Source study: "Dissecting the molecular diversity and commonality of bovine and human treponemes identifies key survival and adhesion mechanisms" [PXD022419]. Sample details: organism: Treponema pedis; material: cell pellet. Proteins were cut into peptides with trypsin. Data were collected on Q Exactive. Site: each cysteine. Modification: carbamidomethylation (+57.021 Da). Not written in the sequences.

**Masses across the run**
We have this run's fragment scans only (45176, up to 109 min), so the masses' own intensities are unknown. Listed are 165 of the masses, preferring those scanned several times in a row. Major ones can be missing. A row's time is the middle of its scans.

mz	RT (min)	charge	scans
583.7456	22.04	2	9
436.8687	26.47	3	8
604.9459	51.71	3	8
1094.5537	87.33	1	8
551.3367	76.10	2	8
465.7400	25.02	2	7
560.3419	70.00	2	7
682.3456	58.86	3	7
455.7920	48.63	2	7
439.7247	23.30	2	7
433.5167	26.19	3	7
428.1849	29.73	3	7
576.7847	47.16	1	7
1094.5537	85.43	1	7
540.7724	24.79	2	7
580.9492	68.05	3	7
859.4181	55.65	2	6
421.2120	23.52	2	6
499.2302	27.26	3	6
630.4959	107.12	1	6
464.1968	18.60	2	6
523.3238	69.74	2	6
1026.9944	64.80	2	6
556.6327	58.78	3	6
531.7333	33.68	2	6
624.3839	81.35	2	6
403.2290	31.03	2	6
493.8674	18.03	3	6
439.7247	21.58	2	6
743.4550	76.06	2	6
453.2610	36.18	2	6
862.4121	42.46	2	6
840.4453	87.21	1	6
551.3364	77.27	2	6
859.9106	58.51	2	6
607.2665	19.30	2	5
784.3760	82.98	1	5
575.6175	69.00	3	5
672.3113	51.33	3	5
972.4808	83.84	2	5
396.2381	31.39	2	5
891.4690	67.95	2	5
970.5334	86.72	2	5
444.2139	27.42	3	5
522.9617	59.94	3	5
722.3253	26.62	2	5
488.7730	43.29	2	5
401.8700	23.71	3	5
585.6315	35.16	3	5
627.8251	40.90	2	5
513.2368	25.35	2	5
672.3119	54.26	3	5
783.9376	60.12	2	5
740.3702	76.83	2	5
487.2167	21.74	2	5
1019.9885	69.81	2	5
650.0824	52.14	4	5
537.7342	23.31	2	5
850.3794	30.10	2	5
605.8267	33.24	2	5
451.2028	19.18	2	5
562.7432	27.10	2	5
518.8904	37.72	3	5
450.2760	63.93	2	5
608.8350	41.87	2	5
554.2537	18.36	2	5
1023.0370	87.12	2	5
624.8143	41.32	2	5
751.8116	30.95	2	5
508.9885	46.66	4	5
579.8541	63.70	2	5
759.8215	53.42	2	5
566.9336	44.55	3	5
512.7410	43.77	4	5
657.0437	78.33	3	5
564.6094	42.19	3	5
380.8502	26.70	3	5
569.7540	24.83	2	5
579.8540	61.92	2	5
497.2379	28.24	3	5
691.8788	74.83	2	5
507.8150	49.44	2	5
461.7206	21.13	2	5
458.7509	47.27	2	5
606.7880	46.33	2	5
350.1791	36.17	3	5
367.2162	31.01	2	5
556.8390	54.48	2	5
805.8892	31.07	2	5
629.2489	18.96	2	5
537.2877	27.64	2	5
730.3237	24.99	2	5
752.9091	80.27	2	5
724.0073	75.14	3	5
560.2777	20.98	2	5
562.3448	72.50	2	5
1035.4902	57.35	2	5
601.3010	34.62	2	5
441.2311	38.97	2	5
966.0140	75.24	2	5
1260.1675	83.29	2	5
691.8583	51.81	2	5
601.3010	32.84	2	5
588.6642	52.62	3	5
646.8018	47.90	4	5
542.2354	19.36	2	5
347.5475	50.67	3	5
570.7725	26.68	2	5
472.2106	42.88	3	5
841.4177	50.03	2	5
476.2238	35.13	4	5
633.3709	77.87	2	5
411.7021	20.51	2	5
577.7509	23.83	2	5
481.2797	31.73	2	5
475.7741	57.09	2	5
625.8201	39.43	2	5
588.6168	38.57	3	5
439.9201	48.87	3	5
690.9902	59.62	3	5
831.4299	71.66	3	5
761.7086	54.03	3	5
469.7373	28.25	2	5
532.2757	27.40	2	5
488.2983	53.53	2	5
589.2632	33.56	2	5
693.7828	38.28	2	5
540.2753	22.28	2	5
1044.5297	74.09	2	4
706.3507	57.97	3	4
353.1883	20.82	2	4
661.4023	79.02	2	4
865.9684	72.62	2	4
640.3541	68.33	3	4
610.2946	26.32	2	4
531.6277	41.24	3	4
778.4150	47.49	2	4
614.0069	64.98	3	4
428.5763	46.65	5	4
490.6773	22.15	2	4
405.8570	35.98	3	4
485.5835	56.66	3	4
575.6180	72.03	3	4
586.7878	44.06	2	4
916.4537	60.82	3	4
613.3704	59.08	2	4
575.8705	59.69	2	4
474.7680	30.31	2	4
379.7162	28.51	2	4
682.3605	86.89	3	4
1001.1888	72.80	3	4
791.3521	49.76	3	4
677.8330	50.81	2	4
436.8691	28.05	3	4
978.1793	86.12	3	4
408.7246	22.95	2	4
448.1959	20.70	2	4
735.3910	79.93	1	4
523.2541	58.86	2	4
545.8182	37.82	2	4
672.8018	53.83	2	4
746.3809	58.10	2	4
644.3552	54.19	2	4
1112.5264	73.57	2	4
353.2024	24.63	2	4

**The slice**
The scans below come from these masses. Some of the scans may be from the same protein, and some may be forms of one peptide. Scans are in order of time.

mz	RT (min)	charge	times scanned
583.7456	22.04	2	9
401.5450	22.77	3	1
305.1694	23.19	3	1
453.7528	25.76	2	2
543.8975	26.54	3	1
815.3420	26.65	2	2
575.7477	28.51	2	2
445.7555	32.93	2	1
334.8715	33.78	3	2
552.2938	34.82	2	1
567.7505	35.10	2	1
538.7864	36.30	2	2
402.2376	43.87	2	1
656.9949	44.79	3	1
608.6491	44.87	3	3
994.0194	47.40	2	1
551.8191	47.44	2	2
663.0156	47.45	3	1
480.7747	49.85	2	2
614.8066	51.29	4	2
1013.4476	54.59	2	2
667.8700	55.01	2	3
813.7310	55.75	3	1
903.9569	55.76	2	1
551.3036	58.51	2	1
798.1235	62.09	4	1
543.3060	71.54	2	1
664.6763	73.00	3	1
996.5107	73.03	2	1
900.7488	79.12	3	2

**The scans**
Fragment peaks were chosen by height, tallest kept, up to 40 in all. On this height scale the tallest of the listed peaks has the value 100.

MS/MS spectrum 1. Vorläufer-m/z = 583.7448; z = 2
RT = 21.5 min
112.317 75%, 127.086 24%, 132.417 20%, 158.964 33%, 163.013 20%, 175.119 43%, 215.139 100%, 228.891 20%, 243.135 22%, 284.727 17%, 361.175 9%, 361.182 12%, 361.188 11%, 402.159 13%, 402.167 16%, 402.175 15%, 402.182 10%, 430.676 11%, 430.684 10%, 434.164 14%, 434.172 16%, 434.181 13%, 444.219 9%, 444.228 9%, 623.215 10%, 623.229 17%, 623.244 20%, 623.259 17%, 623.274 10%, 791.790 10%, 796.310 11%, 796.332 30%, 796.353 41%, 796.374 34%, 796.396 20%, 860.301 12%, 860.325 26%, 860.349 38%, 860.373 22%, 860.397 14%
Peptide: IEGPM(+15.99)DM(+15.99)GER (0.99)
Source protein: methylaspartate ammonia-lyase (TPE_1176, S6A3L3, Treponema pedis)
Matched peaks:
y1 175.119
a2 215.139
b2 243.135
y3 361.182
y7++ 434.172
y4-CH4SO 444.219
y5 623.244
y8-CH4SO 860.349

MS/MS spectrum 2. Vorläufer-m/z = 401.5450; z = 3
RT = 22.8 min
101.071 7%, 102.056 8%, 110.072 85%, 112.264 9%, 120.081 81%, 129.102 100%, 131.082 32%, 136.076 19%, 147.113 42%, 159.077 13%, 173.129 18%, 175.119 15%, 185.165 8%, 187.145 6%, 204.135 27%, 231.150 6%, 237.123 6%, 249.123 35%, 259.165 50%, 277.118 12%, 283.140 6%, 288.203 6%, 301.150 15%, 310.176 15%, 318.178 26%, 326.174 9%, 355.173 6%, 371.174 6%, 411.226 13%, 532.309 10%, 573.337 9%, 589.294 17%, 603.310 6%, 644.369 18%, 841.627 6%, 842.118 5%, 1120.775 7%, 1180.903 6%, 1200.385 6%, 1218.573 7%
Peptide: KFEEHTINGK (0.80)
Source protein: methylaspartate ammonia-lyase (TPE_1176, S6A3L3, Treponema pedis), if the peptide is right
Matched peaks:
imm(E) 102.056
imm(H) 110.072
imm(F) 120.081
y1-H2O 129.102
y1 147.113
y2 204.135
y3-NH3 301.150
y3 318.178
y5 532.309

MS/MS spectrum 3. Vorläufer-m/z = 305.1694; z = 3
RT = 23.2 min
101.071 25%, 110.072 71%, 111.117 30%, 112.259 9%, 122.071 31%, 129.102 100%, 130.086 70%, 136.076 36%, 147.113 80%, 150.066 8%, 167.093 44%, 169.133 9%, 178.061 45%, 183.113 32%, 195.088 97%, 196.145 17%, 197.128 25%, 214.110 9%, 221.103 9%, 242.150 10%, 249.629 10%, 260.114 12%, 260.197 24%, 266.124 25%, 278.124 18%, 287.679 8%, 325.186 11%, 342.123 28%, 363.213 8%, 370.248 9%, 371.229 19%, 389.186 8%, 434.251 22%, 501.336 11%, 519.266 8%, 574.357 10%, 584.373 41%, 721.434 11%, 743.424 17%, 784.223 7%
Peptide: AGHM(+15.99)IQIK (0.99)
Source protein: methylaspartate ammonia-lyase (TPE_1176, S6A3L3, Treponema pedis)
Matched peaks:
a2 101.071
imm(H) 110.072
y1-H2O 129.102
y1-NH3 130.086
y1 147.113
y2 260.197
b3 266.124
internal-GHM(+15.99) 342.123
y3-H2O 370.248
y3-NH3 371.229
internal-M(+15.99)IQ 389.186
y4 501.336
y5-CH4SO 584.373
y6-CH4SO 721.434

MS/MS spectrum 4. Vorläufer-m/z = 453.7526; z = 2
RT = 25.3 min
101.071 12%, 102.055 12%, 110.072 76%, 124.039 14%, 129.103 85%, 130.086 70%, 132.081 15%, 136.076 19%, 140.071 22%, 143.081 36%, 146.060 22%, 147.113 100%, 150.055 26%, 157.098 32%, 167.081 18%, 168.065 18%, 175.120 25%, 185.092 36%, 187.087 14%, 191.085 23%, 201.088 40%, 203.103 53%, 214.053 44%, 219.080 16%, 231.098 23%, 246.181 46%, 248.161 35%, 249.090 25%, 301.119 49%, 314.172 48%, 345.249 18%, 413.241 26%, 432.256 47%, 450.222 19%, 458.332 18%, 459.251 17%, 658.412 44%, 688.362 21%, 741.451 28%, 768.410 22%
Peptide: TM(+15.99)AEIVVK (0.99)
Source protein: methylaspartate ammonia-lyase (TPE_1176, S6A3L3, Treponema pedis)
Matched peaks:
imm(E) 102.055
y1-H2O 129.103
y1-NH3 130.086
y1 147.113
b2-CH4SO 185.092
y2 246.181
b2 249.090
internal-AEI 314.172
y3 345.249
internal-AEIV 413.241
y4 458.332
y6 658.412
y7-CH4SO 741.451

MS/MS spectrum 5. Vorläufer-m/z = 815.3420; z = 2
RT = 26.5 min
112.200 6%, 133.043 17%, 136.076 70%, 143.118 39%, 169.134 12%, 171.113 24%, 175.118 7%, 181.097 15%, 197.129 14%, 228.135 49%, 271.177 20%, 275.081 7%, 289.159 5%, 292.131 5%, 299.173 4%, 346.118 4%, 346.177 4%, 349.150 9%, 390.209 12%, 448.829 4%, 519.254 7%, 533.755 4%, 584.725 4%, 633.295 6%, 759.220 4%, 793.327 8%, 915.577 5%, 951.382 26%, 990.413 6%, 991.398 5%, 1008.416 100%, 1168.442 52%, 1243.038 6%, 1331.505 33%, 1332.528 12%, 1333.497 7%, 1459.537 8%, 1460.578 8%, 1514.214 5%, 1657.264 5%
Peptide: GIGAYCGGTCNETNR (0.99)
Source protein: methylaspartate ammonia-lyase (TPE_1176, S6A3L3, Treponema pedis)
Matched peaks:
imm(C(cam)) 133.043
imm(Y) 136.076
a2 143.118
b2 171.113
y1 175.118
b3 228.135
a4 271.177
internal-CN 275.081
y2 289.159
internal-GAY 292.131
b4 299.173
y3 390.209
y4 519.254
y10++ 584.725
y5 633.295
y6 793.327
y8 951.382
y9-H2O 990.413
y9-NH3 991.398
y9 1008.416
y10 1168.442
y11 1331.505

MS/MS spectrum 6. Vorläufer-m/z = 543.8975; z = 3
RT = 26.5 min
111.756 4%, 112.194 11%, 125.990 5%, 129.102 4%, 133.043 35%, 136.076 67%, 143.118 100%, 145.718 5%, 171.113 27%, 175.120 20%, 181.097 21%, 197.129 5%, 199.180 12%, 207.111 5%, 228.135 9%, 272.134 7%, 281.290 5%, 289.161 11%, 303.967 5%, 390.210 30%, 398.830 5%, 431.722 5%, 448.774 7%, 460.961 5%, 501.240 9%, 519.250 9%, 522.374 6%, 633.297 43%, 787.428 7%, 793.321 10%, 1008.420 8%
Same neutral mass as scan 5, at another charge and at about the same time. Shared peaks include that scan's b3, y1, y2, y3, y4, y5, y6 and y9.
Peptide: GIGAYCGGTCNETNR (0.99)
Source protein: methylaspartate ammonia-lyase (TPE_1176, S6A3L3, Treponema pedis)
Matched peaks:
imm(C(cam)) 133.043
imm(Y) 136.076
a2 143.118
b2 171.113
y1 175.120
b3 228.135
y2-NH3 272.134
y2 289.161
y3 390.210
y4-H2O 501.240
y4 519.250
y5 633.297
y6 793.321
y9 1008.420

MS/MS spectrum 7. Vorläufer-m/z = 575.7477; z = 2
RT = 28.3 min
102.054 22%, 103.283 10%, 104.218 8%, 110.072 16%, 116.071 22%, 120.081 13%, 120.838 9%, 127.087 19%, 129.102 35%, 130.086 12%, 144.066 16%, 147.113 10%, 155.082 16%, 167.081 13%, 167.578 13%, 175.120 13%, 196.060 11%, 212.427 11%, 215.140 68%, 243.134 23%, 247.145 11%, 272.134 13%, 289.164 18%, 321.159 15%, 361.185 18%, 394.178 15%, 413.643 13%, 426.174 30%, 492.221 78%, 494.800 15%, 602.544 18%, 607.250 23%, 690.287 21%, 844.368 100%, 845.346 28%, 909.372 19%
Against scan 1, this peptide measures about 15.99 Da lighter. Shared peaks include that scan's b2, y1 and y3. Moved by the same mass, divided by the ion's charge: scan 1's y5 to 607.250, y7++ to 426.174.
Peptide: IEGPM(+15.99)DMGER (0.99)
Source protein: methylaspartate ammonia-lyase (TPE_1176, S6A3L3, Treponema pedis)
Matched peaks:
imm(E) 102.054
y1 175.120
a2 215.140
b2 243.134
y3 361.185
y7-CH4SO++ 394.178
y7++ 426.174
y4 492.221
y5 607.250
y6-CH4SO 690.287
y8-CH4SO 844.368

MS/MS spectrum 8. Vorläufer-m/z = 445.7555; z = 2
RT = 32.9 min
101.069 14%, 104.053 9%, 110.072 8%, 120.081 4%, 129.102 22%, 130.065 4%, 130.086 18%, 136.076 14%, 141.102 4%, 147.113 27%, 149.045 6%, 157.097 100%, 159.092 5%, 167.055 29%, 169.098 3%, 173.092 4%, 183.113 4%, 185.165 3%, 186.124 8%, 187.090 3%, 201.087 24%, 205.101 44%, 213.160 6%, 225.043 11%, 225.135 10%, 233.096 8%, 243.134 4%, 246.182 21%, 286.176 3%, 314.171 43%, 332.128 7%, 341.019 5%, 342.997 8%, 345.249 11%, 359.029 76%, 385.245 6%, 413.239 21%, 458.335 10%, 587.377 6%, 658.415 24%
Relative to scan 4, the neutral mass is about 15.99 Da lighter. Recurring here: scan 4's y1, y2, y3, y4 and y6. Shifted by that mass: scan 4's b2 to 233.096.
Peptide: TMAEIVVK (0.99)
Source protein: methylaspartate ammonia-lyase (TPE_1176, S6A3L3, Treponema pedis)
Matched peaks:
imm(M) 104.053
y1-H2O 129.102
y1-NH3 130.086
y1 147.113
a2 205.101
b2 233.096
y2 246.182
internal-AEI 314.171
internal-MAE 332.128
y3 345.249
internal-AEIV 413.239
y4 458.335
y5 587.377
y6 658.415

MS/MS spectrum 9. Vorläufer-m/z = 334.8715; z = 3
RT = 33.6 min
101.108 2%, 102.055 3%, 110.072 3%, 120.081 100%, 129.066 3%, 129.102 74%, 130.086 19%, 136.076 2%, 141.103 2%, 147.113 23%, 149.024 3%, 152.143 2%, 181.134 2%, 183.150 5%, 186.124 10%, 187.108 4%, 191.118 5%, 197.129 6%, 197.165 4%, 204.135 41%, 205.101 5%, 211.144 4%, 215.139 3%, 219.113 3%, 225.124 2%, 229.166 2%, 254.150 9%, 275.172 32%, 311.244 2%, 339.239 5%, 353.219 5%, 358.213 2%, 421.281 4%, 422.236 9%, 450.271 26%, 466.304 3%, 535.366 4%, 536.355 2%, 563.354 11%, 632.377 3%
Peptide: EIKPLFAGK (0.95)
Source protein: methylaspartate ammonia-lyase (TPE_1176, S6A3L3, Treponema pedis)
Matched peaks:
imm(K) 101.108
a1 102.055
imm(F) 120.081
internal-AG 129.066
y1-H2O 129.102
y1-NH3 130.086
y1 147.113
internal-PL-CO 183.150
y2-H2O 186.124
y2-NH3 187.108
internal-FA-CO 191.118
y2 204.135
internal-PL 211.144
a2 215.139
internal-FA 219.113
b2-H2O 225.124
y3 275.172
internal-IKP 339.239
b3-H2O 353.219
internal-PLF 358.213
y4 422.236
b4-H2O 450.271
b5-H2O 563.354
y6 632.377

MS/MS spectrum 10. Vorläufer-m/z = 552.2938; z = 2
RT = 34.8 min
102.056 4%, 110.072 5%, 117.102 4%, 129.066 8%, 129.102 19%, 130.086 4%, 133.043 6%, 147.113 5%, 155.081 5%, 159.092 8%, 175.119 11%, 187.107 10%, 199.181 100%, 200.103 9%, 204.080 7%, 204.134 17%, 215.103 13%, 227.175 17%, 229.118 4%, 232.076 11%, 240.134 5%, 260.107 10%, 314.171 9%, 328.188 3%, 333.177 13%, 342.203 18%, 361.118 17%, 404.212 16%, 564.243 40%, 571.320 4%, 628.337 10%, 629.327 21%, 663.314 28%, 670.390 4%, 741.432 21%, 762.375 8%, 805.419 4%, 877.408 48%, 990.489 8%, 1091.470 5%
Peptide: IIDVVCAEGK (0.99)
Source protein: methylaspartate ammonia-lyase (TPE_1176, S6A3L3, Treponema pedis)
Matched peaks:
imm(E) 102.056
y1-H2O 129.102
y1-NH3 130.086
imm(C(cam)) 133.043
y1 147.113
y2-NH3 187.107
a2 199.181
internal-CA-CO 204.080
y2 204.134
internal-DV 215.103
b2 227.175
internal-ID 229.118
internal-CA 232.076
internal-VC 260.107
internal-DVV 314.171
internal-IDV 328.188
y3 333.177
b3 342.203
internal-CAE 361.118
y4 404.212
y5 564.243
y6 663.314
y7 762.375
y8 877.408
y9 990.489

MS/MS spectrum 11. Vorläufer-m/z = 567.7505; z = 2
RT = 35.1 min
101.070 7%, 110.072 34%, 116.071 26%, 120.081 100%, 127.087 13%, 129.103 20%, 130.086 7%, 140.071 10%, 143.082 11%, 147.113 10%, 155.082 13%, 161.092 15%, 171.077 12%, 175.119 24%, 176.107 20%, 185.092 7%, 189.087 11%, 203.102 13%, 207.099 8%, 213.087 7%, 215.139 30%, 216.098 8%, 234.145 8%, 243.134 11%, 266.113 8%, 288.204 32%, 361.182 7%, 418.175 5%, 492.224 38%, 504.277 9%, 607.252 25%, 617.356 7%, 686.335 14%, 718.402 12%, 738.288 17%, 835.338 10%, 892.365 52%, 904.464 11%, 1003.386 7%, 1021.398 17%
Against scan 7, the neutral mass is about 15.99 Da lighter. Recurring here: that scan's b2, y1, y3, y4 and y5. Moved by the same mass, divided by the ion's charge: that scan's y7++ to 418.175.
Peptide: IEGPMDMGER (0.99)
Source protein: methylaspartate ammonia-lyase (TPE_1176, S6A3L3, Treponema pedis)
Matched peaks:
y1 175.119
a2 215.139
b2 243.134
y3 361.182
y7++ 418.175
y4 492.224
y5 607.252
y6 738.288
y7 835.338
y8 892.365
y9-H2O 1003.386
y9 1021.398

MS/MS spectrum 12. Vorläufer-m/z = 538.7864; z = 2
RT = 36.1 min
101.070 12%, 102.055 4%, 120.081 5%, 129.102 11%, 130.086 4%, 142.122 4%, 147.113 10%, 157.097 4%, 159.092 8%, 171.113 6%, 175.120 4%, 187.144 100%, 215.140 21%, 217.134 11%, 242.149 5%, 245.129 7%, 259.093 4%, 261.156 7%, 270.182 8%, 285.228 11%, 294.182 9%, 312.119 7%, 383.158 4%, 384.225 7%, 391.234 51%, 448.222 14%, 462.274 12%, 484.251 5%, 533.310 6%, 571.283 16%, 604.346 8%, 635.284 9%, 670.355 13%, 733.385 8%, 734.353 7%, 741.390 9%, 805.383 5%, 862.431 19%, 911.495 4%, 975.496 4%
Peptide: TLEEAAAPFK (0.99)
Source protein: methylaspartate ammonia-lyase (TPE_1176, S6A3L3, Treponema pedis)
Matched peaks:
imm(E) 102.055
imm(F) 120.081
y1-H2O 129.102
y1-NH3 130.086
y1 147.113
a2 187.144
b2 215.140
internal-PF-CO 217.134
internal-PF 245.129
internal-EE 259.093
y2 294.182
y3 391.234
y4 462.274
y5 533.310
y6 604.346
y7 733.385
y8 862.431

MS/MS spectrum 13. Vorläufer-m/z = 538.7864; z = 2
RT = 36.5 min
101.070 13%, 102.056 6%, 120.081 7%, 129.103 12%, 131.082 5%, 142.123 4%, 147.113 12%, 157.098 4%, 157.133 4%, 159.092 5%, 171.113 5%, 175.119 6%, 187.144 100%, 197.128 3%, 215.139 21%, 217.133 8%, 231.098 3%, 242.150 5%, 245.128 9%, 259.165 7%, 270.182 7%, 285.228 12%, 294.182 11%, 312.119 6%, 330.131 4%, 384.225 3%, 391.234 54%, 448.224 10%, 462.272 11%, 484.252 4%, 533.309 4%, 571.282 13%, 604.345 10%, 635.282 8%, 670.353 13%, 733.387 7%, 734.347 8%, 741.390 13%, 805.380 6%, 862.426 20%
The same precursor as scan 12 and at about the same time. The peaks in common include that scan's y1, y2, y3, y4, y5, y6, y7 and y8.
Peptide: TLEEAAAPFK (0.99)
Source protein: methylaspartate ammonia-lyase (TPE_1176, S6A3L3, Treponema pedis)
Matched peaks:
imm(E) 102.056
imm(F) 120.081
y1-H2O 129.103
y1 147.113
a2 187.144
b2-H2O 197.128
b2 215.139
internal-PF-CO 217.133
internal-PF 245.128
y2 294.182
internal-EEA-H2O 312.119
internal-EEA 330.131
y3 391.234
y4 462.272
y5 533.309
y6 604.345
y7 733.387
y8 862.426

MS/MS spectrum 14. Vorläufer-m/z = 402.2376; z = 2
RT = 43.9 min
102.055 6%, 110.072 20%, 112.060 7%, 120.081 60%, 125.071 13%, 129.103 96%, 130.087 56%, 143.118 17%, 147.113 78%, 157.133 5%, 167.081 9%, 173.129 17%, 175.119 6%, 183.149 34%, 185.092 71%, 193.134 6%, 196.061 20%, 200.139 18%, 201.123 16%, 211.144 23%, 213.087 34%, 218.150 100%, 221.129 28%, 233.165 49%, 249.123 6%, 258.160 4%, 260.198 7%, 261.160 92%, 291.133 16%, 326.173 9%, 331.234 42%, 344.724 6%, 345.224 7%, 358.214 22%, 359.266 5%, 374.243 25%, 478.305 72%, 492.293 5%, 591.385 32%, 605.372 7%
Peptide: DPLFLAK (0.99)
Source protein: methylaspartate ammonia-lyase (TPE_1176, S6A3L3, Treponema pedis)
Matched peaks:
imm(F) 120.081
y1-H2O 129.103
y1-NH3 130.087
y1 147.113
internal-PL-CO 183.149
a2 185.092
y2-H2O 200.139
y2-NH3 201.123
internal-PL 211.144
b2 213.087
y2 218.150
internal-LF-CO 233.165
internal-LF 261.160
b3 326.173
y3 331.234
y6++ 344.724
internal-PLF 358.214
internal-LFL 374.243
y4 478.305
y5 591.385

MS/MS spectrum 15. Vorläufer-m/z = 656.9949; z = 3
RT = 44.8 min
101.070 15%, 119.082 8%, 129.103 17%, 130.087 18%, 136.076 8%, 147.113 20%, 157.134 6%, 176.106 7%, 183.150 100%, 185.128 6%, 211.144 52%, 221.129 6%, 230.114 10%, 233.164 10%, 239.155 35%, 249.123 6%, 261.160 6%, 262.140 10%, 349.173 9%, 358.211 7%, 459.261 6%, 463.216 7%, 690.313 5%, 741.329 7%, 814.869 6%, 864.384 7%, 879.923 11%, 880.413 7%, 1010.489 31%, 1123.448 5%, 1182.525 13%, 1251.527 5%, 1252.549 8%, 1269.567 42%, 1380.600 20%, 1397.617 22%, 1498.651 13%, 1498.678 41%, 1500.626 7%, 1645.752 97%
Peptide: IPIFTQSGDDRYLNSDK (0.99)
Source protein: methylaspartate ammonia-lyase (TPE_1176, S6A3L3, Treponema pedis)
Matched peaks:
imm(Q) 101.070
y1-H2O 129.103
y1-NH3 130.087
imm(Y) 136.076
y1 147.113
a2 183.150
b2 211.144
internal-FT-CO 221.129
internal-TQ 230.114
internal-IF-CO 233.164
internal-FT 249.123
internal-IF 261.160
y2 262.140
y3 349.173
internal-PIF 358.211
internal-PIFT 459.261
y4 463.216
y12-H2O++ 690.313
y13-NH3++ 741.329
y14-NH3++ 814.869
y15++ 879.923
y8 1010.489
y10 1182.525
y11-NH3 1252.549
y11 1269.567
y12-NH3 1380.600
y12 1397.617
y13 1498.678
y14 1645.752

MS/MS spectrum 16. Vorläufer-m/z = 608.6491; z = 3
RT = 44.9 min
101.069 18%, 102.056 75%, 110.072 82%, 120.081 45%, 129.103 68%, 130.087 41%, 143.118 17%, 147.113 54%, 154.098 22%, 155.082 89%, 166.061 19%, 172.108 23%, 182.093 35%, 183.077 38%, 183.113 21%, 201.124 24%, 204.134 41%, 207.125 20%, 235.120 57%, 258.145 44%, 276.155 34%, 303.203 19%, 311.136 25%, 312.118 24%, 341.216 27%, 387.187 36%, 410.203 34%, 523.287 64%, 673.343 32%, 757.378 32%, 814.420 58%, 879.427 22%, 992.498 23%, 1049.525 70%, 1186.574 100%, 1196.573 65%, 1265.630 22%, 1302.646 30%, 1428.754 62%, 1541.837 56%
Peptide: QAEVLPHGLFNNVEEK (0.90)
Source protein: methylaspartate ammonia-lyase (TPE_1176, S6A3L3, Treponema pedis)
Matched peaks:
a1 101.069
imm(E) 102.056
imm(H) 110.072
imm(F) 120.081
y1-H2O 129.103
y1-NH3 130.087
y1 147.113
a2 172.108
b2-H2O 182.093
b2-NH3 183.077
internal-PH-CO 207.125
internal-PH 235.120
y2-H2O 258.145
y2 276.155
b3-H2O 311.136
b3-NH3 312.118
y3-H2O 387.187
b4-H2O 410.203
b5-H2O 523.287
b8-H2O 814.420
y7 879.427
y8 992.498
y9 1049.525
y10 1186.574
y11-H2O 1265.630
b12-H2O 1302.646

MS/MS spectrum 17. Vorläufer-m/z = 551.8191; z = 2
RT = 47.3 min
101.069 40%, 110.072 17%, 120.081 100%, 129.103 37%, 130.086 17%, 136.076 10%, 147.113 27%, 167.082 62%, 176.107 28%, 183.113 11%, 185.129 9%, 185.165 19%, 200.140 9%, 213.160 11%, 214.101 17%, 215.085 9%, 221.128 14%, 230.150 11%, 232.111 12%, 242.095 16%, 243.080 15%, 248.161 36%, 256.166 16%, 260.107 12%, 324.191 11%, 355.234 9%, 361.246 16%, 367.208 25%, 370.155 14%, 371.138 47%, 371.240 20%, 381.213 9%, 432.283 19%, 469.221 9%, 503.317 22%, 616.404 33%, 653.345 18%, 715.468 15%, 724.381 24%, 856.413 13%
Peptide: QMQVLAALTK (0.99)
Source protein: methylaspartate ammonia-lyase (TPE_1176, S6A3L3, Treponema pedis)
Matched peaks:
a1 101.069
y1-H2O 129.103
y1-NH3 130.086
y1 147.113
internal-LA 185.129
internal-VL-CO 185.165
internal-VL 213.160
y2-H2O 230.150
a2 232.111
b2-H2O 242.095
b2-NH3 243.080
y2 248.161
internal-LAA 256.166
b2 260.107
internal-VLAA 355.234
y3 361.246
b3-H2O 370.155
b3-NH3 371.138
y4 432.283
b4-H2O 469.221
y5 503.317
y6 616.404
b6-H2O 653.345
y7 715.468
b7-H2O 724.381

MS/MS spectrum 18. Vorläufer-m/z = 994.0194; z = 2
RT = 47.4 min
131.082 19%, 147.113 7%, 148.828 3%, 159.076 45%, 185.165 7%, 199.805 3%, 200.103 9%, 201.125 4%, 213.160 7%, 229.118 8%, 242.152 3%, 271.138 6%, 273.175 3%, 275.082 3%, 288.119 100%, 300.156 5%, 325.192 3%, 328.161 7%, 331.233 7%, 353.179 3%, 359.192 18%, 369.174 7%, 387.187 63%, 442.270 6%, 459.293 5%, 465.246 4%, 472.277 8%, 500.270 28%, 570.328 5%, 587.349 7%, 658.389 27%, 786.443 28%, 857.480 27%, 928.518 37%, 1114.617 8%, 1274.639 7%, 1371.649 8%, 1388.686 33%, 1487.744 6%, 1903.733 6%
Peptide: SAEVIVNCSVAAGAAQQLAK (0.99)
Source protein: methylaspartate ammonia-lyase (TPE_1176, S6A3L3, Treponema pedis)
Matched peaks:
a2 131.082
y1 147.113
b2 159.076
internal-VI-CO 185.165
internal-AQ 200.103
y2-NH3 201.125
internal-VI 213.160
internal-EV 229.118
internal-QL 242.152
internal-AAQ 271.138
internal-NC 275.082
b3 288.119
internal-AEV 300.156
internal-AQQ 328.161
y3 331.233
a4 359.192
b4-H2O 369.174
b4 387.187
y4-NH3 442.270
y4 459.293
a5 472.277
b5 500.270
y5-NH3 570.328
y5 587.349
y6 658.389
y8 786.443
y9 857.480
y10 928.518
y12 1114.617
y13 1274.639
y14-NH3 1371.649
y14 1388.686
y15 1487.744

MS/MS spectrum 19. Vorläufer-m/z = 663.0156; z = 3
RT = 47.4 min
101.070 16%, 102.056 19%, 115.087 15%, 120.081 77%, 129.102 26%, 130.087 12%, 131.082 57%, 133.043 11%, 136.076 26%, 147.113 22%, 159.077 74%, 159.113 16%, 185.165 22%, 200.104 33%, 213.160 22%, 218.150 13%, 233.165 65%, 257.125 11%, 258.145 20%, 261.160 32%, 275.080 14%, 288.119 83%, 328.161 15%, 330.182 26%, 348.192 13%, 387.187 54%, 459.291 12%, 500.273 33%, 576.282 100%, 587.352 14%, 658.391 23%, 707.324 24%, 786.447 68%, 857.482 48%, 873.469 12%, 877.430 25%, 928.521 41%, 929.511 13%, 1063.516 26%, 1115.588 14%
Same neutral mass as scan 18, at another charge and at about the same time. Shared peaks include that scan's b5, y1, y4, y5, y6, y8, y9 and y10.
Peptide: SAEVIVNCSVAAGAAQQLAK (0.99)
Source protein: methylaspartate ammonia-lyase (TPE_1176, S6A3L3, Treponema pedis)
Matched peaks:
imm(Q) 101.070
imm(E) 102.056
y1-H2O 129.102
y1-NH3 130.087
a2 131.082
imm(C(cam)) 133.043
y1 147.113
b2 159.077
internal-VI-CO 185.165
internal-AQ 200.104
internal-VI 213.160
y2 218.150
internal-QQ 257.125
internal-SVA 258.145
internal-NC 275.080
b3 288.119
internal-AQQ 328.161
b4 387.187
y4 459.291
b5 500.273
y5 587.352
y6 658.391
y8 786.447
y9 857.482
y10 928.521

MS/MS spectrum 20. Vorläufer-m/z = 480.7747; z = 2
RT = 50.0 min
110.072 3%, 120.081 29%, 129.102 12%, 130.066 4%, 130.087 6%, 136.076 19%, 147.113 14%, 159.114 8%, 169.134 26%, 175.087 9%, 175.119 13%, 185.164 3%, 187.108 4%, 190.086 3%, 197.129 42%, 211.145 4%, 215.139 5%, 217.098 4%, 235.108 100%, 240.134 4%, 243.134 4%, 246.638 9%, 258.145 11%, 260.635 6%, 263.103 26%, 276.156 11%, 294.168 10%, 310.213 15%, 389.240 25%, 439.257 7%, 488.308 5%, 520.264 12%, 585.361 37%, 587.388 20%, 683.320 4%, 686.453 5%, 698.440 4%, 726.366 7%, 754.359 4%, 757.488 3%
Peptide: DFIPVIEK (0.99)
Source protein: methylaspartate ammonia-lyase (TPE_1176, S6A3L3, Treponema pedis)
Matched peaks:
imm(F) 120.081
y1-H2O 129.102
y1-NH3 130.087
y1 147.113
internal-PV-CO 169.134
internal-PV 197.129
internal-IP 211.145
internal-IE-CO 215.139
a2 235.108
internal-IE 243.134
y2-H2O 258.145
b2 263.103
y2 276.156
internal-IPV 310.213
y3 389.240
internal-PVIE 439.257
y4 488.308
y5 585.361
y6 698.440
Probably mixed in: RHPEYAVSVLLR [z=3] - y1 175.119, b2 294.168, b4 520.264, y5 587.388, y6 686.453, b6 754.359

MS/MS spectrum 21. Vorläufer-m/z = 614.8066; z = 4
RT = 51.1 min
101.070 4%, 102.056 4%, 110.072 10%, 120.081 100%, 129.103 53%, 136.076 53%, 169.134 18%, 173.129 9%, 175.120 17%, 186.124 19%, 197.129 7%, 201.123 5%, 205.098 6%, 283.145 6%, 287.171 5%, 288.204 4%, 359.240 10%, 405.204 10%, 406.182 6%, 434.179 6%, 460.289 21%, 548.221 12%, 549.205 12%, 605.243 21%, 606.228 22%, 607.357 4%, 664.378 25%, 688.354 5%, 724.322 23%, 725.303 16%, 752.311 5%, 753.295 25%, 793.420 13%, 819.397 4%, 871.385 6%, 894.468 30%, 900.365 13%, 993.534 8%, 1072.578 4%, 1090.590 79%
Peptide: QGAGHDGFFYTGKPVTEGFTAIR (0.90)
Source protein: methylaspartate ammonia-lyase (TPE_1176, S6A3L3, Treponema pedis)
Matched peaks:
a1 101.070
imm(E) 102.056
imm(H) 110.072
imm(F) 120.081
imm(Y) 136.076
internal-PV-CO 169.134
internal-VT-CO 173.129
y1 175.120
internal-GK 186.124
internal-PV 197.129
internal-VT 201.123
internal-GF 205.098
internal-TGK 287.171
y2 288.204
y3 359.240
b5-NH3 434.179
y4 460.289
b6-H2O 548.221
b6-NH3 549.205
b7-H2O 605.243
b7-NH3 606.228
y5 607.357
y6 664.378
b8-H2O 752.311
b8-NH3 753.295
y7 793.420
y8 894.468
b9-NH3 900.365
y9 993.534
y10-H2O 1072.578
y10 1090.590

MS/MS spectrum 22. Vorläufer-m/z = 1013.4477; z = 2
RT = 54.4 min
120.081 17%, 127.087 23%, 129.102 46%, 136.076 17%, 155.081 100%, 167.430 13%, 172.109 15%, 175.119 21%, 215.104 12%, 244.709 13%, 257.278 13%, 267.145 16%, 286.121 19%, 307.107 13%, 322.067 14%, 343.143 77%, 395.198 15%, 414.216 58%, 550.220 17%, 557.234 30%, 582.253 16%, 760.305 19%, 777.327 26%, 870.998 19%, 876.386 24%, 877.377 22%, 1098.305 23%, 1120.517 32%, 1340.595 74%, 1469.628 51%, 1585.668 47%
Peptide: PGMGVDEGYMIVNNEMNR (0.99)
Source protein: methylaspartate ammonia-lyase (TPE_1176, S6A3L3, Treponema pedis)
Matched peaks:
a2 127.087
imm(Y) 136.076
b2 155.081
y1 175.119
b3 286.121
b4 343.143
b6 557.234
y6-NH3 760.305
y6 777.327
y7 876.386
y9 1120.517
y11 1340.595
y12 1469.628

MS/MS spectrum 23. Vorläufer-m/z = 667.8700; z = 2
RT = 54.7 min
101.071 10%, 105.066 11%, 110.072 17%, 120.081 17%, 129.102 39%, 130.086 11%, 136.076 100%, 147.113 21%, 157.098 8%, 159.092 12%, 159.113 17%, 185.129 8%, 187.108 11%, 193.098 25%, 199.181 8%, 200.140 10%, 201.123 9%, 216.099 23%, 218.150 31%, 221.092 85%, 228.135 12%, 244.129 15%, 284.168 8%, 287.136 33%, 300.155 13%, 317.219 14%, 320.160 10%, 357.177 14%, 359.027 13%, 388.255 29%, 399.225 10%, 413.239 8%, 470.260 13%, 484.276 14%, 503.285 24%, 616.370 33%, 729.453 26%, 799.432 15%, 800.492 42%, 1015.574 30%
Peptide: YGVSQAILDAVAK (0.99)
Source protein: methylaspartate ammonia-lyase (TPE_1176, S6A3L3, Treponema pedis)
Matched peaks:
imm(Q) 101.071
y1-H2O 129.102
y1-NH3 130.086
imm(Y) 136.076
y1 147.113
internal-GV 157.098
internal-VS-CO 159.113
internal-AI 185.129
internal-VS 187.108
a2 193.098
y2-H2O 200.140
y2-NH3 201.123
internal-SQ 216.099
y2 218.150
b2 221.092
internal-GVS 244.129
internal-SQA 287.136
internal-LDA 300.155
y3 317.219
b3 320.160
internal-DAVA 357.177
y4 388.255
internal-LDAV 399.225
internal-AILD 413.239
y5 503.285
y6 616.370
y7 729.453
y8 800.492
y10 1015.574

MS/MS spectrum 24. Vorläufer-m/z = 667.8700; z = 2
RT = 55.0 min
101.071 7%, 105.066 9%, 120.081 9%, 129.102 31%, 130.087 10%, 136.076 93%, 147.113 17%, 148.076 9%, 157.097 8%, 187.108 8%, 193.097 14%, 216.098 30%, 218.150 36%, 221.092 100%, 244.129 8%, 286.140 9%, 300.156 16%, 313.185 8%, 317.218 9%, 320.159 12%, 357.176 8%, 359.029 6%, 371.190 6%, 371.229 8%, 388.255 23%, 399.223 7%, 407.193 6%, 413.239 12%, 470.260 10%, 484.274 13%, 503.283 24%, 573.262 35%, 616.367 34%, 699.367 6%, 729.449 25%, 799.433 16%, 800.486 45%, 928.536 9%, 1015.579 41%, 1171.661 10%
The same precursor as scan 23 and at about the same time. Shared peaks include scan 23's y2, y3, y4, y5, y6, y7, y8 and y10.
Peptide: YGVSQAILDAVAK (0.99)
Source protein: methylaspartate ammonia-lyase (TPE_1176, S6A3L3, Treponema pedis)
Matched peaks:
imm(Q) 101.071
y1-H2O 129.102
y1-NH3 130.087
imm(Y) 136.076
y1 147.113
internal-GV 157.097
internal-VS 187.108
a2 193.097
internal-SQ 216.098
y2 218.150
b2 221.092
internal-GVS 244.129
internal-DAV 286.140
internal-LDA 300.156
internal-QAI 313.185
y3 317.218
b3 320.159
internal-DAVA 357.176
y4-NH3 371.229
y4 388.255
internal-LDAV 399.223
b4 407.193
internal-AILD 413.239
y5 503.283
y6 616.367
y7 729.449
y8 800.486
y10 1015.579
y12 1171.661

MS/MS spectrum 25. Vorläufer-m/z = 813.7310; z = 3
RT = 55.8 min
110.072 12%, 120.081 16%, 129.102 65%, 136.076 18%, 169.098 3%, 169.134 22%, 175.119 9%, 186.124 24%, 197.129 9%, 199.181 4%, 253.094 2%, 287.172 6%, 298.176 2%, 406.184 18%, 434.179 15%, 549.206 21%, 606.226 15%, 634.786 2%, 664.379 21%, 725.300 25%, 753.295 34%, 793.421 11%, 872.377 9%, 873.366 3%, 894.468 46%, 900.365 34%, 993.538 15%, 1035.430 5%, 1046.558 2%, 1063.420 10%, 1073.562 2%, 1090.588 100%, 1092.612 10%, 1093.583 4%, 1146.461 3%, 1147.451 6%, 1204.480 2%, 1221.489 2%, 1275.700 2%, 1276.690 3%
Relative to scan 21, the neutral mass is about 17.03 Da lighter. The peaks in common include that scan's y1, y6, y7, y8, y9 and y10.
Peptide: (-17.03)-QGAGHDGFFYTGKPVTEGFTAIR (0.99)
Source protein: methylaspartate ammonia-lyase (TPE_1176, S6A3L3, Treponema pedis)
Matched peaks:
imm(H) 110.072
imm(F) 120.081
imm(Y) 136.076
internal-PV-CO 169.134
y1 175.119
internal-GK 186.124
internal-PV 197.129
internal-HD 253.094
internal-TGK 287.172
internal-PVT 298.176
a5 406.184
b5 434.179
b6 549.206
b7 606.226
y6 664.379
a8 725.300
b8 753.295
y7 793.421
y8 894.468
b9 900.365
y9 993.538
a10 1035.430
b10 1063.420
y10-NH3 1073.562
y10 1090.588
b11-H2O 1146.461
b11-NH3 1147.451
b12-NH3 1204.480
b12 1221.489
y12 1275.700

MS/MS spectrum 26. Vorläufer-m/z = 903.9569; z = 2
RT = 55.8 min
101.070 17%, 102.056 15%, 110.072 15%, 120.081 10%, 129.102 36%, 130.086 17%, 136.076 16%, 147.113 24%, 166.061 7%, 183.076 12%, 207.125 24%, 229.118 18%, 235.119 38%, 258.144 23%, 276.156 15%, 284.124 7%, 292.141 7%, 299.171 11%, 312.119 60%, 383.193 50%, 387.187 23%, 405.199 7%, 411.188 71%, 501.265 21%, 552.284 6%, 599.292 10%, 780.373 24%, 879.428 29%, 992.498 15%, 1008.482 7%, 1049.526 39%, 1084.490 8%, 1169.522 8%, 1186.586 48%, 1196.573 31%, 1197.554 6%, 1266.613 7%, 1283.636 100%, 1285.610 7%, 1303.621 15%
Compared with scan 16, this peptide measures about 17.03 Da lighter. Recurring here: scan 16's y1, y2, y7, y8, y9 and y10.
Peptide: (-17.03)-QAEVLPHGLFNNVEEK (0.99)
Source protein: methylaspartate ammonia-lyase (TPE_1176, S6A3L3, Treponema pedis)
Matched peaks:
imm(Q) 101.070
imm(E) 102.056
imm(H) 110.072
imm(F) 120.081
y1-H2O 129.102
y1-NH3 130.086
y1 147.113
b2 183.076
internal-PH-CO 207.125
internal-EV 229.118
internal-PH 235.119
y2-H2O 258.144
y2 276.156
a3 284.124
internal-PHG 292.141
b3 312.119
a4 383.193
y3-H2O 387.187
y3 405.199
b4 411.188
y7 879.428
y8 992.498
y9 1049.526
y10 1186.586
y11-NH3 1266.613
y11 1283.636

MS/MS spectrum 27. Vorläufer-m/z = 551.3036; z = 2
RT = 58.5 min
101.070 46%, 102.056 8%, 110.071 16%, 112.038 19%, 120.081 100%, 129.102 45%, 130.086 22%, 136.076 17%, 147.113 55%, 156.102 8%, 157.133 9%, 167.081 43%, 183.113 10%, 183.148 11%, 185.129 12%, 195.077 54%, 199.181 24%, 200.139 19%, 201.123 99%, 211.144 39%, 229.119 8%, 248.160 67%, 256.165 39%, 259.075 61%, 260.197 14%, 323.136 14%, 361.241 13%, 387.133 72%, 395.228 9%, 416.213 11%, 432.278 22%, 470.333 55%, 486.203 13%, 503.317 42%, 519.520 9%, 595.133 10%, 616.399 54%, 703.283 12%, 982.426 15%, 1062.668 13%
Against scan 17, the neutral mass is about 1.03 Da lighter. Shared peaks include scan 17's y1, y2, y3, y4, y5 and y6. Moved by the same mass: that scan's b2 to 259.075.
Peptide: (-17.03)-QM(+15.99)QVLAALTK (0.99)
Source protein: methylaspartate ammonia-lyase (TPE_1176, S6A3L3, Treponema pedis)
Matched peaks:
imm(Q) 101.070
b1 112.038
y1-H2O 129.102
y1-NH3 130.086
y1 147.113
b2-CH4SO 195.077
y2 248.160
internal-LAA 256.165
b2 259.075
b3-CH4SO 323.136
y3 361.241
b3 387.133
y4 432.278
b4 486.203
y5 503.317
y6 616.399

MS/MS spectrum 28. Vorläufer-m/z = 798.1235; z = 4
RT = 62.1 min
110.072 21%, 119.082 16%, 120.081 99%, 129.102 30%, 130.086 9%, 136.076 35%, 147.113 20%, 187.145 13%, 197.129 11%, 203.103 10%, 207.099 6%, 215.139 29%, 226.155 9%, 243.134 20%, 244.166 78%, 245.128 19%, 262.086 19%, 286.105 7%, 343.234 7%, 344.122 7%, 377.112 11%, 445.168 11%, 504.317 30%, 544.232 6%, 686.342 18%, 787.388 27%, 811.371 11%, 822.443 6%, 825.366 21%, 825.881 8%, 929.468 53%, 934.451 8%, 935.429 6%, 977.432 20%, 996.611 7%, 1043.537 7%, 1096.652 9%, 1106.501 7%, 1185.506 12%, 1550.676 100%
Peptide: TCDCYKPIFHIDVYGTIGDFTNNDVPK (0.99)
Source protein: methylaspartate ammonia-lyase (TPE_1176, S6A3L3, Treponema pedis)
Matched peaks:
imm(H) 110.072
imm(F) 120.081
y1-H2O 129.102
y1-NH3 130.086
imm(Y) 136.076
y1 147.113
internal-TI-CO 187.145
internal-VP 197.129
internal-TI 215.139
y2-H2O 226.155
y2 244.166
b2 262.086
y3 343.234
internal-NND 344.122
b3 377.112
internal-TNND 445.168
y6 686.342
y7 787.388
b13++ 825.366
y8 934.451
b15++ 935.429
b16-NH3++ 977.432
y10 1106.501
b9 1185.506
b12 1550.676

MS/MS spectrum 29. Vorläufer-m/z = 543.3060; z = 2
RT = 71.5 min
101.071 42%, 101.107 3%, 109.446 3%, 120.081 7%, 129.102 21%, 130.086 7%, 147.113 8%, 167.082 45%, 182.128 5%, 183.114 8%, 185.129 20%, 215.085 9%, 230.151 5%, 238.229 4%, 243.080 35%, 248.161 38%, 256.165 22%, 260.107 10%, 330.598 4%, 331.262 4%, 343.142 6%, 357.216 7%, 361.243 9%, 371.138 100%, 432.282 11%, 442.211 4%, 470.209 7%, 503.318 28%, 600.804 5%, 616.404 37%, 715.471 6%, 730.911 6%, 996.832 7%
Against scan 27, this peptide measures about 16.00 Da lighter. Recurring here: that scan's y1, y2, y3, y4, y5 and y6. Shifted by that mass: scan 27's b2 to 243.080, b3 to 371.138, b4 to 470.209.
Peptide: (-17.03)-QMQVLAALTK (0.99)
Source protein: methylaspartate ammonia-lyase (TPE_1176, S6A3L3, Treponema pedis)
Matched peaks:
imm(Q) 101.071
imm(K) 101.107
y1-H2O 129.102
y1-NH3 130.086
y1 147.113
internal-LA 185.129
a2 215.085
y2-H2O 230.151
b2 243.080
y2 248.161
internal-LAA 256.165
internal-MQ 260.107
a3 343.142
internal-AALT 357.216
y3 361.243
b3 371.138
y4 432.282
a4 442.211
b4 470.209
y5 503.318
y6 616.404
y7 715.471

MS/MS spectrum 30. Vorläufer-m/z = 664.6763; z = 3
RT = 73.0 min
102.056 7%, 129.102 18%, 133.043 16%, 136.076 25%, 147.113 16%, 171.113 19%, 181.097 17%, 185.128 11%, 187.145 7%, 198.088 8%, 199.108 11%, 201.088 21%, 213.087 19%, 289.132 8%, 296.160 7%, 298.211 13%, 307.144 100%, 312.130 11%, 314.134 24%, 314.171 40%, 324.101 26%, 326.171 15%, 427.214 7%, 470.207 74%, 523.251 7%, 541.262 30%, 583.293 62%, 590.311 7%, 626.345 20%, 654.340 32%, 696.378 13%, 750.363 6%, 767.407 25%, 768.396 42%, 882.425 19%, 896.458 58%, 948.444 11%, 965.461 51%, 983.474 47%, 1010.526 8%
Peptide: TPDLGGINNTIEAILYCK (0.98)
Source protein: methylaspartate ammonia-lyase (TPE_1176, S6A3L3, Treponema pedis)
Matched peaks:
imm(E) 102.056
y1-H2O 129.102
imm(C(cam)) 133.043
imm(Y) 136.076
y1 147.113
a2 171.113
b2-H2O 181.097
internal-AI 185.128
b2 199.108
internal-EA 201.088
internal-PD 213.087
y2-H2O 289.132
internal-IEA-H2O 296.160
internal-AIL 298.211
y2 307.144
b3 314.134
internal-IEA 314.171
internal-YC 324.101
internal-PDL 326.171
b4 427.214
y3 470.207
b6-H2O 523.251
b6 541.262
y4 583.293
b7 654.340
y5 696.378
y6 767.407
b8 768.396
b9 882.425
y7 896.458
b10-H2O 965.461
b10 983.474

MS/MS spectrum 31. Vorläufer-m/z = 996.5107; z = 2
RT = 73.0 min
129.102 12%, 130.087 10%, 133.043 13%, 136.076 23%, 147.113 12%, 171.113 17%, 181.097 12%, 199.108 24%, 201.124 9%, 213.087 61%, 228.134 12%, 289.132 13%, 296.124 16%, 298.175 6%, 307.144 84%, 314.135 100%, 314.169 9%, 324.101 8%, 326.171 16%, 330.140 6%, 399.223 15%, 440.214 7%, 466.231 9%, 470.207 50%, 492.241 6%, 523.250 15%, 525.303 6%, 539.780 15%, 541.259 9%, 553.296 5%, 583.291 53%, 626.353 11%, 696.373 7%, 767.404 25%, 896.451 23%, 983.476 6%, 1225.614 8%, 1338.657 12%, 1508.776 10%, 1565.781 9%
The same neutral mass as scan 30, in a different charge state and at about the same time. Recurring here: that scan's b10, y1, y2, y3, y4, y5, y6 and y7.
Peptide: TPDLGGINNTIEAILYCK (0.99)
Source protein: methylaspartate ammonia-lyase (TPE_1176, S6A3L3, Treponema pedis)
Matched peaks:
y1-H2O 129.102
y1-NH3 130.087
imm(C(cam)) 133.043
imm(Y) 136.076
y1 147.113
a2 171.113
b2-H2O 181.097
b2 199.108
internal-PD 213.087
internal-IN 228.134
y2-H2O 289.132
b3-H2O 296.124
y2 307.144
b3 314.135
internal-IEA 314.169
internal-YC 324.101
internal-PDL 326.171
internal-NNT 330.140
internal-PDLGG 440.214
b5-H2O 466.231
y3 470.207
b6-H2O 523.250
b6 541.259
internal-PDLGGI 553.296
y4 583.291
y5 696.373
y6 767.404
y7 896.451
b10 983.476
b12 1225.614
y11 1338.657
y13 1508.776
y14 1565.781

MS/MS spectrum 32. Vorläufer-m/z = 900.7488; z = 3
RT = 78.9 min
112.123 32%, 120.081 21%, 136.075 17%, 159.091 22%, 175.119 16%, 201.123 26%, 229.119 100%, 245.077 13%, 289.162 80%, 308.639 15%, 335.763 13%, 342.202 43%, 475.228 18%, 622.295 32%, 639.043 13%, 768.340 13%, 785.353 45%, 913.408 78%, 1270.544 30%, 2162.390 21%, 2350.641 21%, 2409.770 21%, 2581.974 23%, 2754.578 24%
Peptide: VELVADEWCNTLEDIQYFADNR (0.90)
Source protein: methylaspartate ammonia-lyase (TPE_1176, S6A3L3, Treponema pedis)
Matched peaks:
imm(F) 120.081
imm(Y) 136.075
imm(W) 159.091
y1 175.119
a2 201.123
b2 229.119
internal-DE 245.077
y2 289.162
b3 342.202
y4 475.228
y5 622.295
y6-NH3 768.340
y6 785.353
y7 913.408

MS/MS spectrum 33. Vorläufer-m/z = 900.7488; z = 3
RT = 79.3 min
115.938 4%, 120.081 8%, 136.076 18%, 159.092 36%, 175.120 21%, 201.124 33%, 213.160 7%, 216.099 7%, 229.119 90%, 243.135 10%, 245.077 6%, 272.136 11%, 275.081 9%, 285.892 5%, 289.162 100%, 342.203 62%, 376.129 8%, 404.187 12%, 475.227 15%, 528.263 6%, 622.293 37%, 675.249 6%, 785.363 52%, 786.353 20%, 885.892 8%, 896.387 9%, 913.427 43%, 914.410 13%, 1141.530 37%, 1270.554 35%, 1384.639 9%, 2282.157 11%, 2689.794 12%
The same precursor as scan 32 and at about the same time. Recurring here: that scan's b2, b3, y1, y2, y4, y5, y6 and y7.
Peptide: VELVADEWCNTLEDIQYFADNR (0.99)
Source protein: methylaspartate ammonia-lyase (TPE_1176, S6A3L3, Treponema pedis)
Matched peaks:
imm(F) 120.081
imm(Y) 136.076
imm(W) 159.092
y1 175.120
a2 201.124
internal-LV 213.160
internal-NT 216.099
b2 229.119
internal-EL 243.135
internal-DE 245.077
y2-NH3 272.136
internal-CN 275.081
y2 289.162
b3 342.203
internal-CNT 376.129
y3 404.187
y4 475.227
y5 622.293
y6 785.363
y7-NH3 896.387
y7 913.427
y9 1141.530

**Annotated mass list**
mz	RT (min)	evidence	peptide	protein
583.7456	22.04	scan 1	IEGPM(+15.99)DM(+15.99)GER	methylaspartate ammonia-lyase (S6A3L3)
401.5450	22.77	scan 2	KFEEHTINGK (uncertain)	methylaspartate ammonia-lyase (S6A3L3), if the peptide is right
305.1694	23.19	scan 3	AGHM(+15.99)IQIK	methylaspartate ammonia-lyase (S6A3L3)
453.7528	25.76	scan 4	TM(+15.99)AEIVVK	methylaspartate ammonia-lyase (S6A3L3)
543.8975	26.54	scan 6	GIGAYCGGTCNETNR	methylaspartate ammonia-lyase (S6A3L3)
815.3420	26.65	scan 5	GIGAYCGGTCNETNR	methylaspartate ammonia-lyase (S6A3L3)
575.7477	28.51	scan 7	IEGPM(+15.99)DMGER	methylaspartate ammonia-lyase (S6A3L3)
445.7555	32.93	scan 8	TMAEIVVK	methylaspartate ammonia-lyase (S6A3L3)
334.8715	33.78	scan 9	EIKPLFAGK	methylaspartate ammonia-lyase (S6A3L3)
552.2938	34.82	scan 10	IIDVVCAEGK	methylaspartate ammonia-lyase (S6A3L3)
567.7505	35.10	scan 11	IEGPMDMGER	methylaspartate ammonia-lyase (S6A3L3)
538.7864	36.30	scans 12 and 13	TLEEAAAPFK	methylaspartate ammonia-lyase (S6A3L3)
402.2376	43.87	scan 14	DPLFLAK	methylaspartate ammonia-lyase (S6A3L3)
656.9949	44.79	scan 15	IPIFTQSGDDRYLNSDK	methylaspartate ammonia-lyase (S6A3L3)
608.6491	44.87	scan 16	QAEVLPHGLFNNVEEK	methylaspartate ammonia-lyase (S6A3L3)
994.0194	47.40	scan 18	SAEVIVNCSVAAGAAQQLAK	methylaspartate ammonia-lyase (S6A3L3)
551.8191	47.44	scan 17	QMQVLAALTK	methylaspartate ammonia-lyase (S6A3L3)
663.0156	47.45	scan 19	SAEVIVNCSVAAGAAQQLAK	methylaspartate ammonia-lyase (S6A3L3)
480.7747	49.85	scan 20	DFIPVIEK	methylaspartate ammonia-lyase (S6A3L3)
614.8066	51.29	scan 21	QGAGHDGFFYTGKPVTEGFTAIR	methylaspartate ammonia-lyase (S6A3L3)
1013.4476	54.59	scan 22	PGMGVDEGYMIVNNEMNR	methylaspartate ammonia-lyase (S6A3L3)
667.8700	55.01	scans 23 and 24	YGVSQAILDAVAK	methylaspartate ammonia-lyase (S6A3L3)
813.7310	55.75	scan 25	(-17.03)-QGAGHDGFFYTGKPVTEGFTAIR	methylaspartate ammonia-lyase (S6A3L3)
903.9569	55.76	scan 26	(-17.03)-QAEVLPHGLFNNVEEK	methylaspartate ammonia-lyase (S6A3L3)
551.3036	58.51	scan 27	(-17.03)-QM(+15.99)QVLAALTK	methylaspartate ammonia-lyase (S6A3L3)
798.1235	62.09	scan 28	TCDCYKPIFHIDVYGTIGDFTNNDVPK	methylaspartate ammonia-lyase (S6A3L3)
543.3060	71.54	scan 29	(-17.03)-QMQVLAALTK	methylaspartate ammonia-lyase (S6A3L3)
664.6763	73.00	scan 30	TPDLGGINNTIEAILYCK	methylaspartate ammonia-lyase (S6A3L3)
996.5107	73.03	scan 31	TPDLGGINNTIEAILYCK	methylaspartate ammonia-lyase (S6A3L3)
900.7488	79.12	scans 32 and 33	VELVADEWCNTLEDIQYFADNR	methylaspartate ammonia-lyase (S6A3L3)

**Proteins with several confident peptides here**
- Scans 1, 3, 4, 5, 6, 7, 8, 9, 10, 11, 12, 13, 14, 15, 16, 17, 18, 19, 20, 21, 22, 23, 24, 25, 26, 27, 28, 29, 30, 31, 32 and 33: 19 peptides of methylaspartate ammonia-lyase (TPE_1176, S6A3L3, Treponema pedis). These scans cover residues 3-12, 25-47, 81-104, 132-144, 149-156, 167-183, 188-203, 227-253, 260-269, 272-281, 284-293, 302-349 and 352-404 of its 412 residues. Scan 2 may belong here too.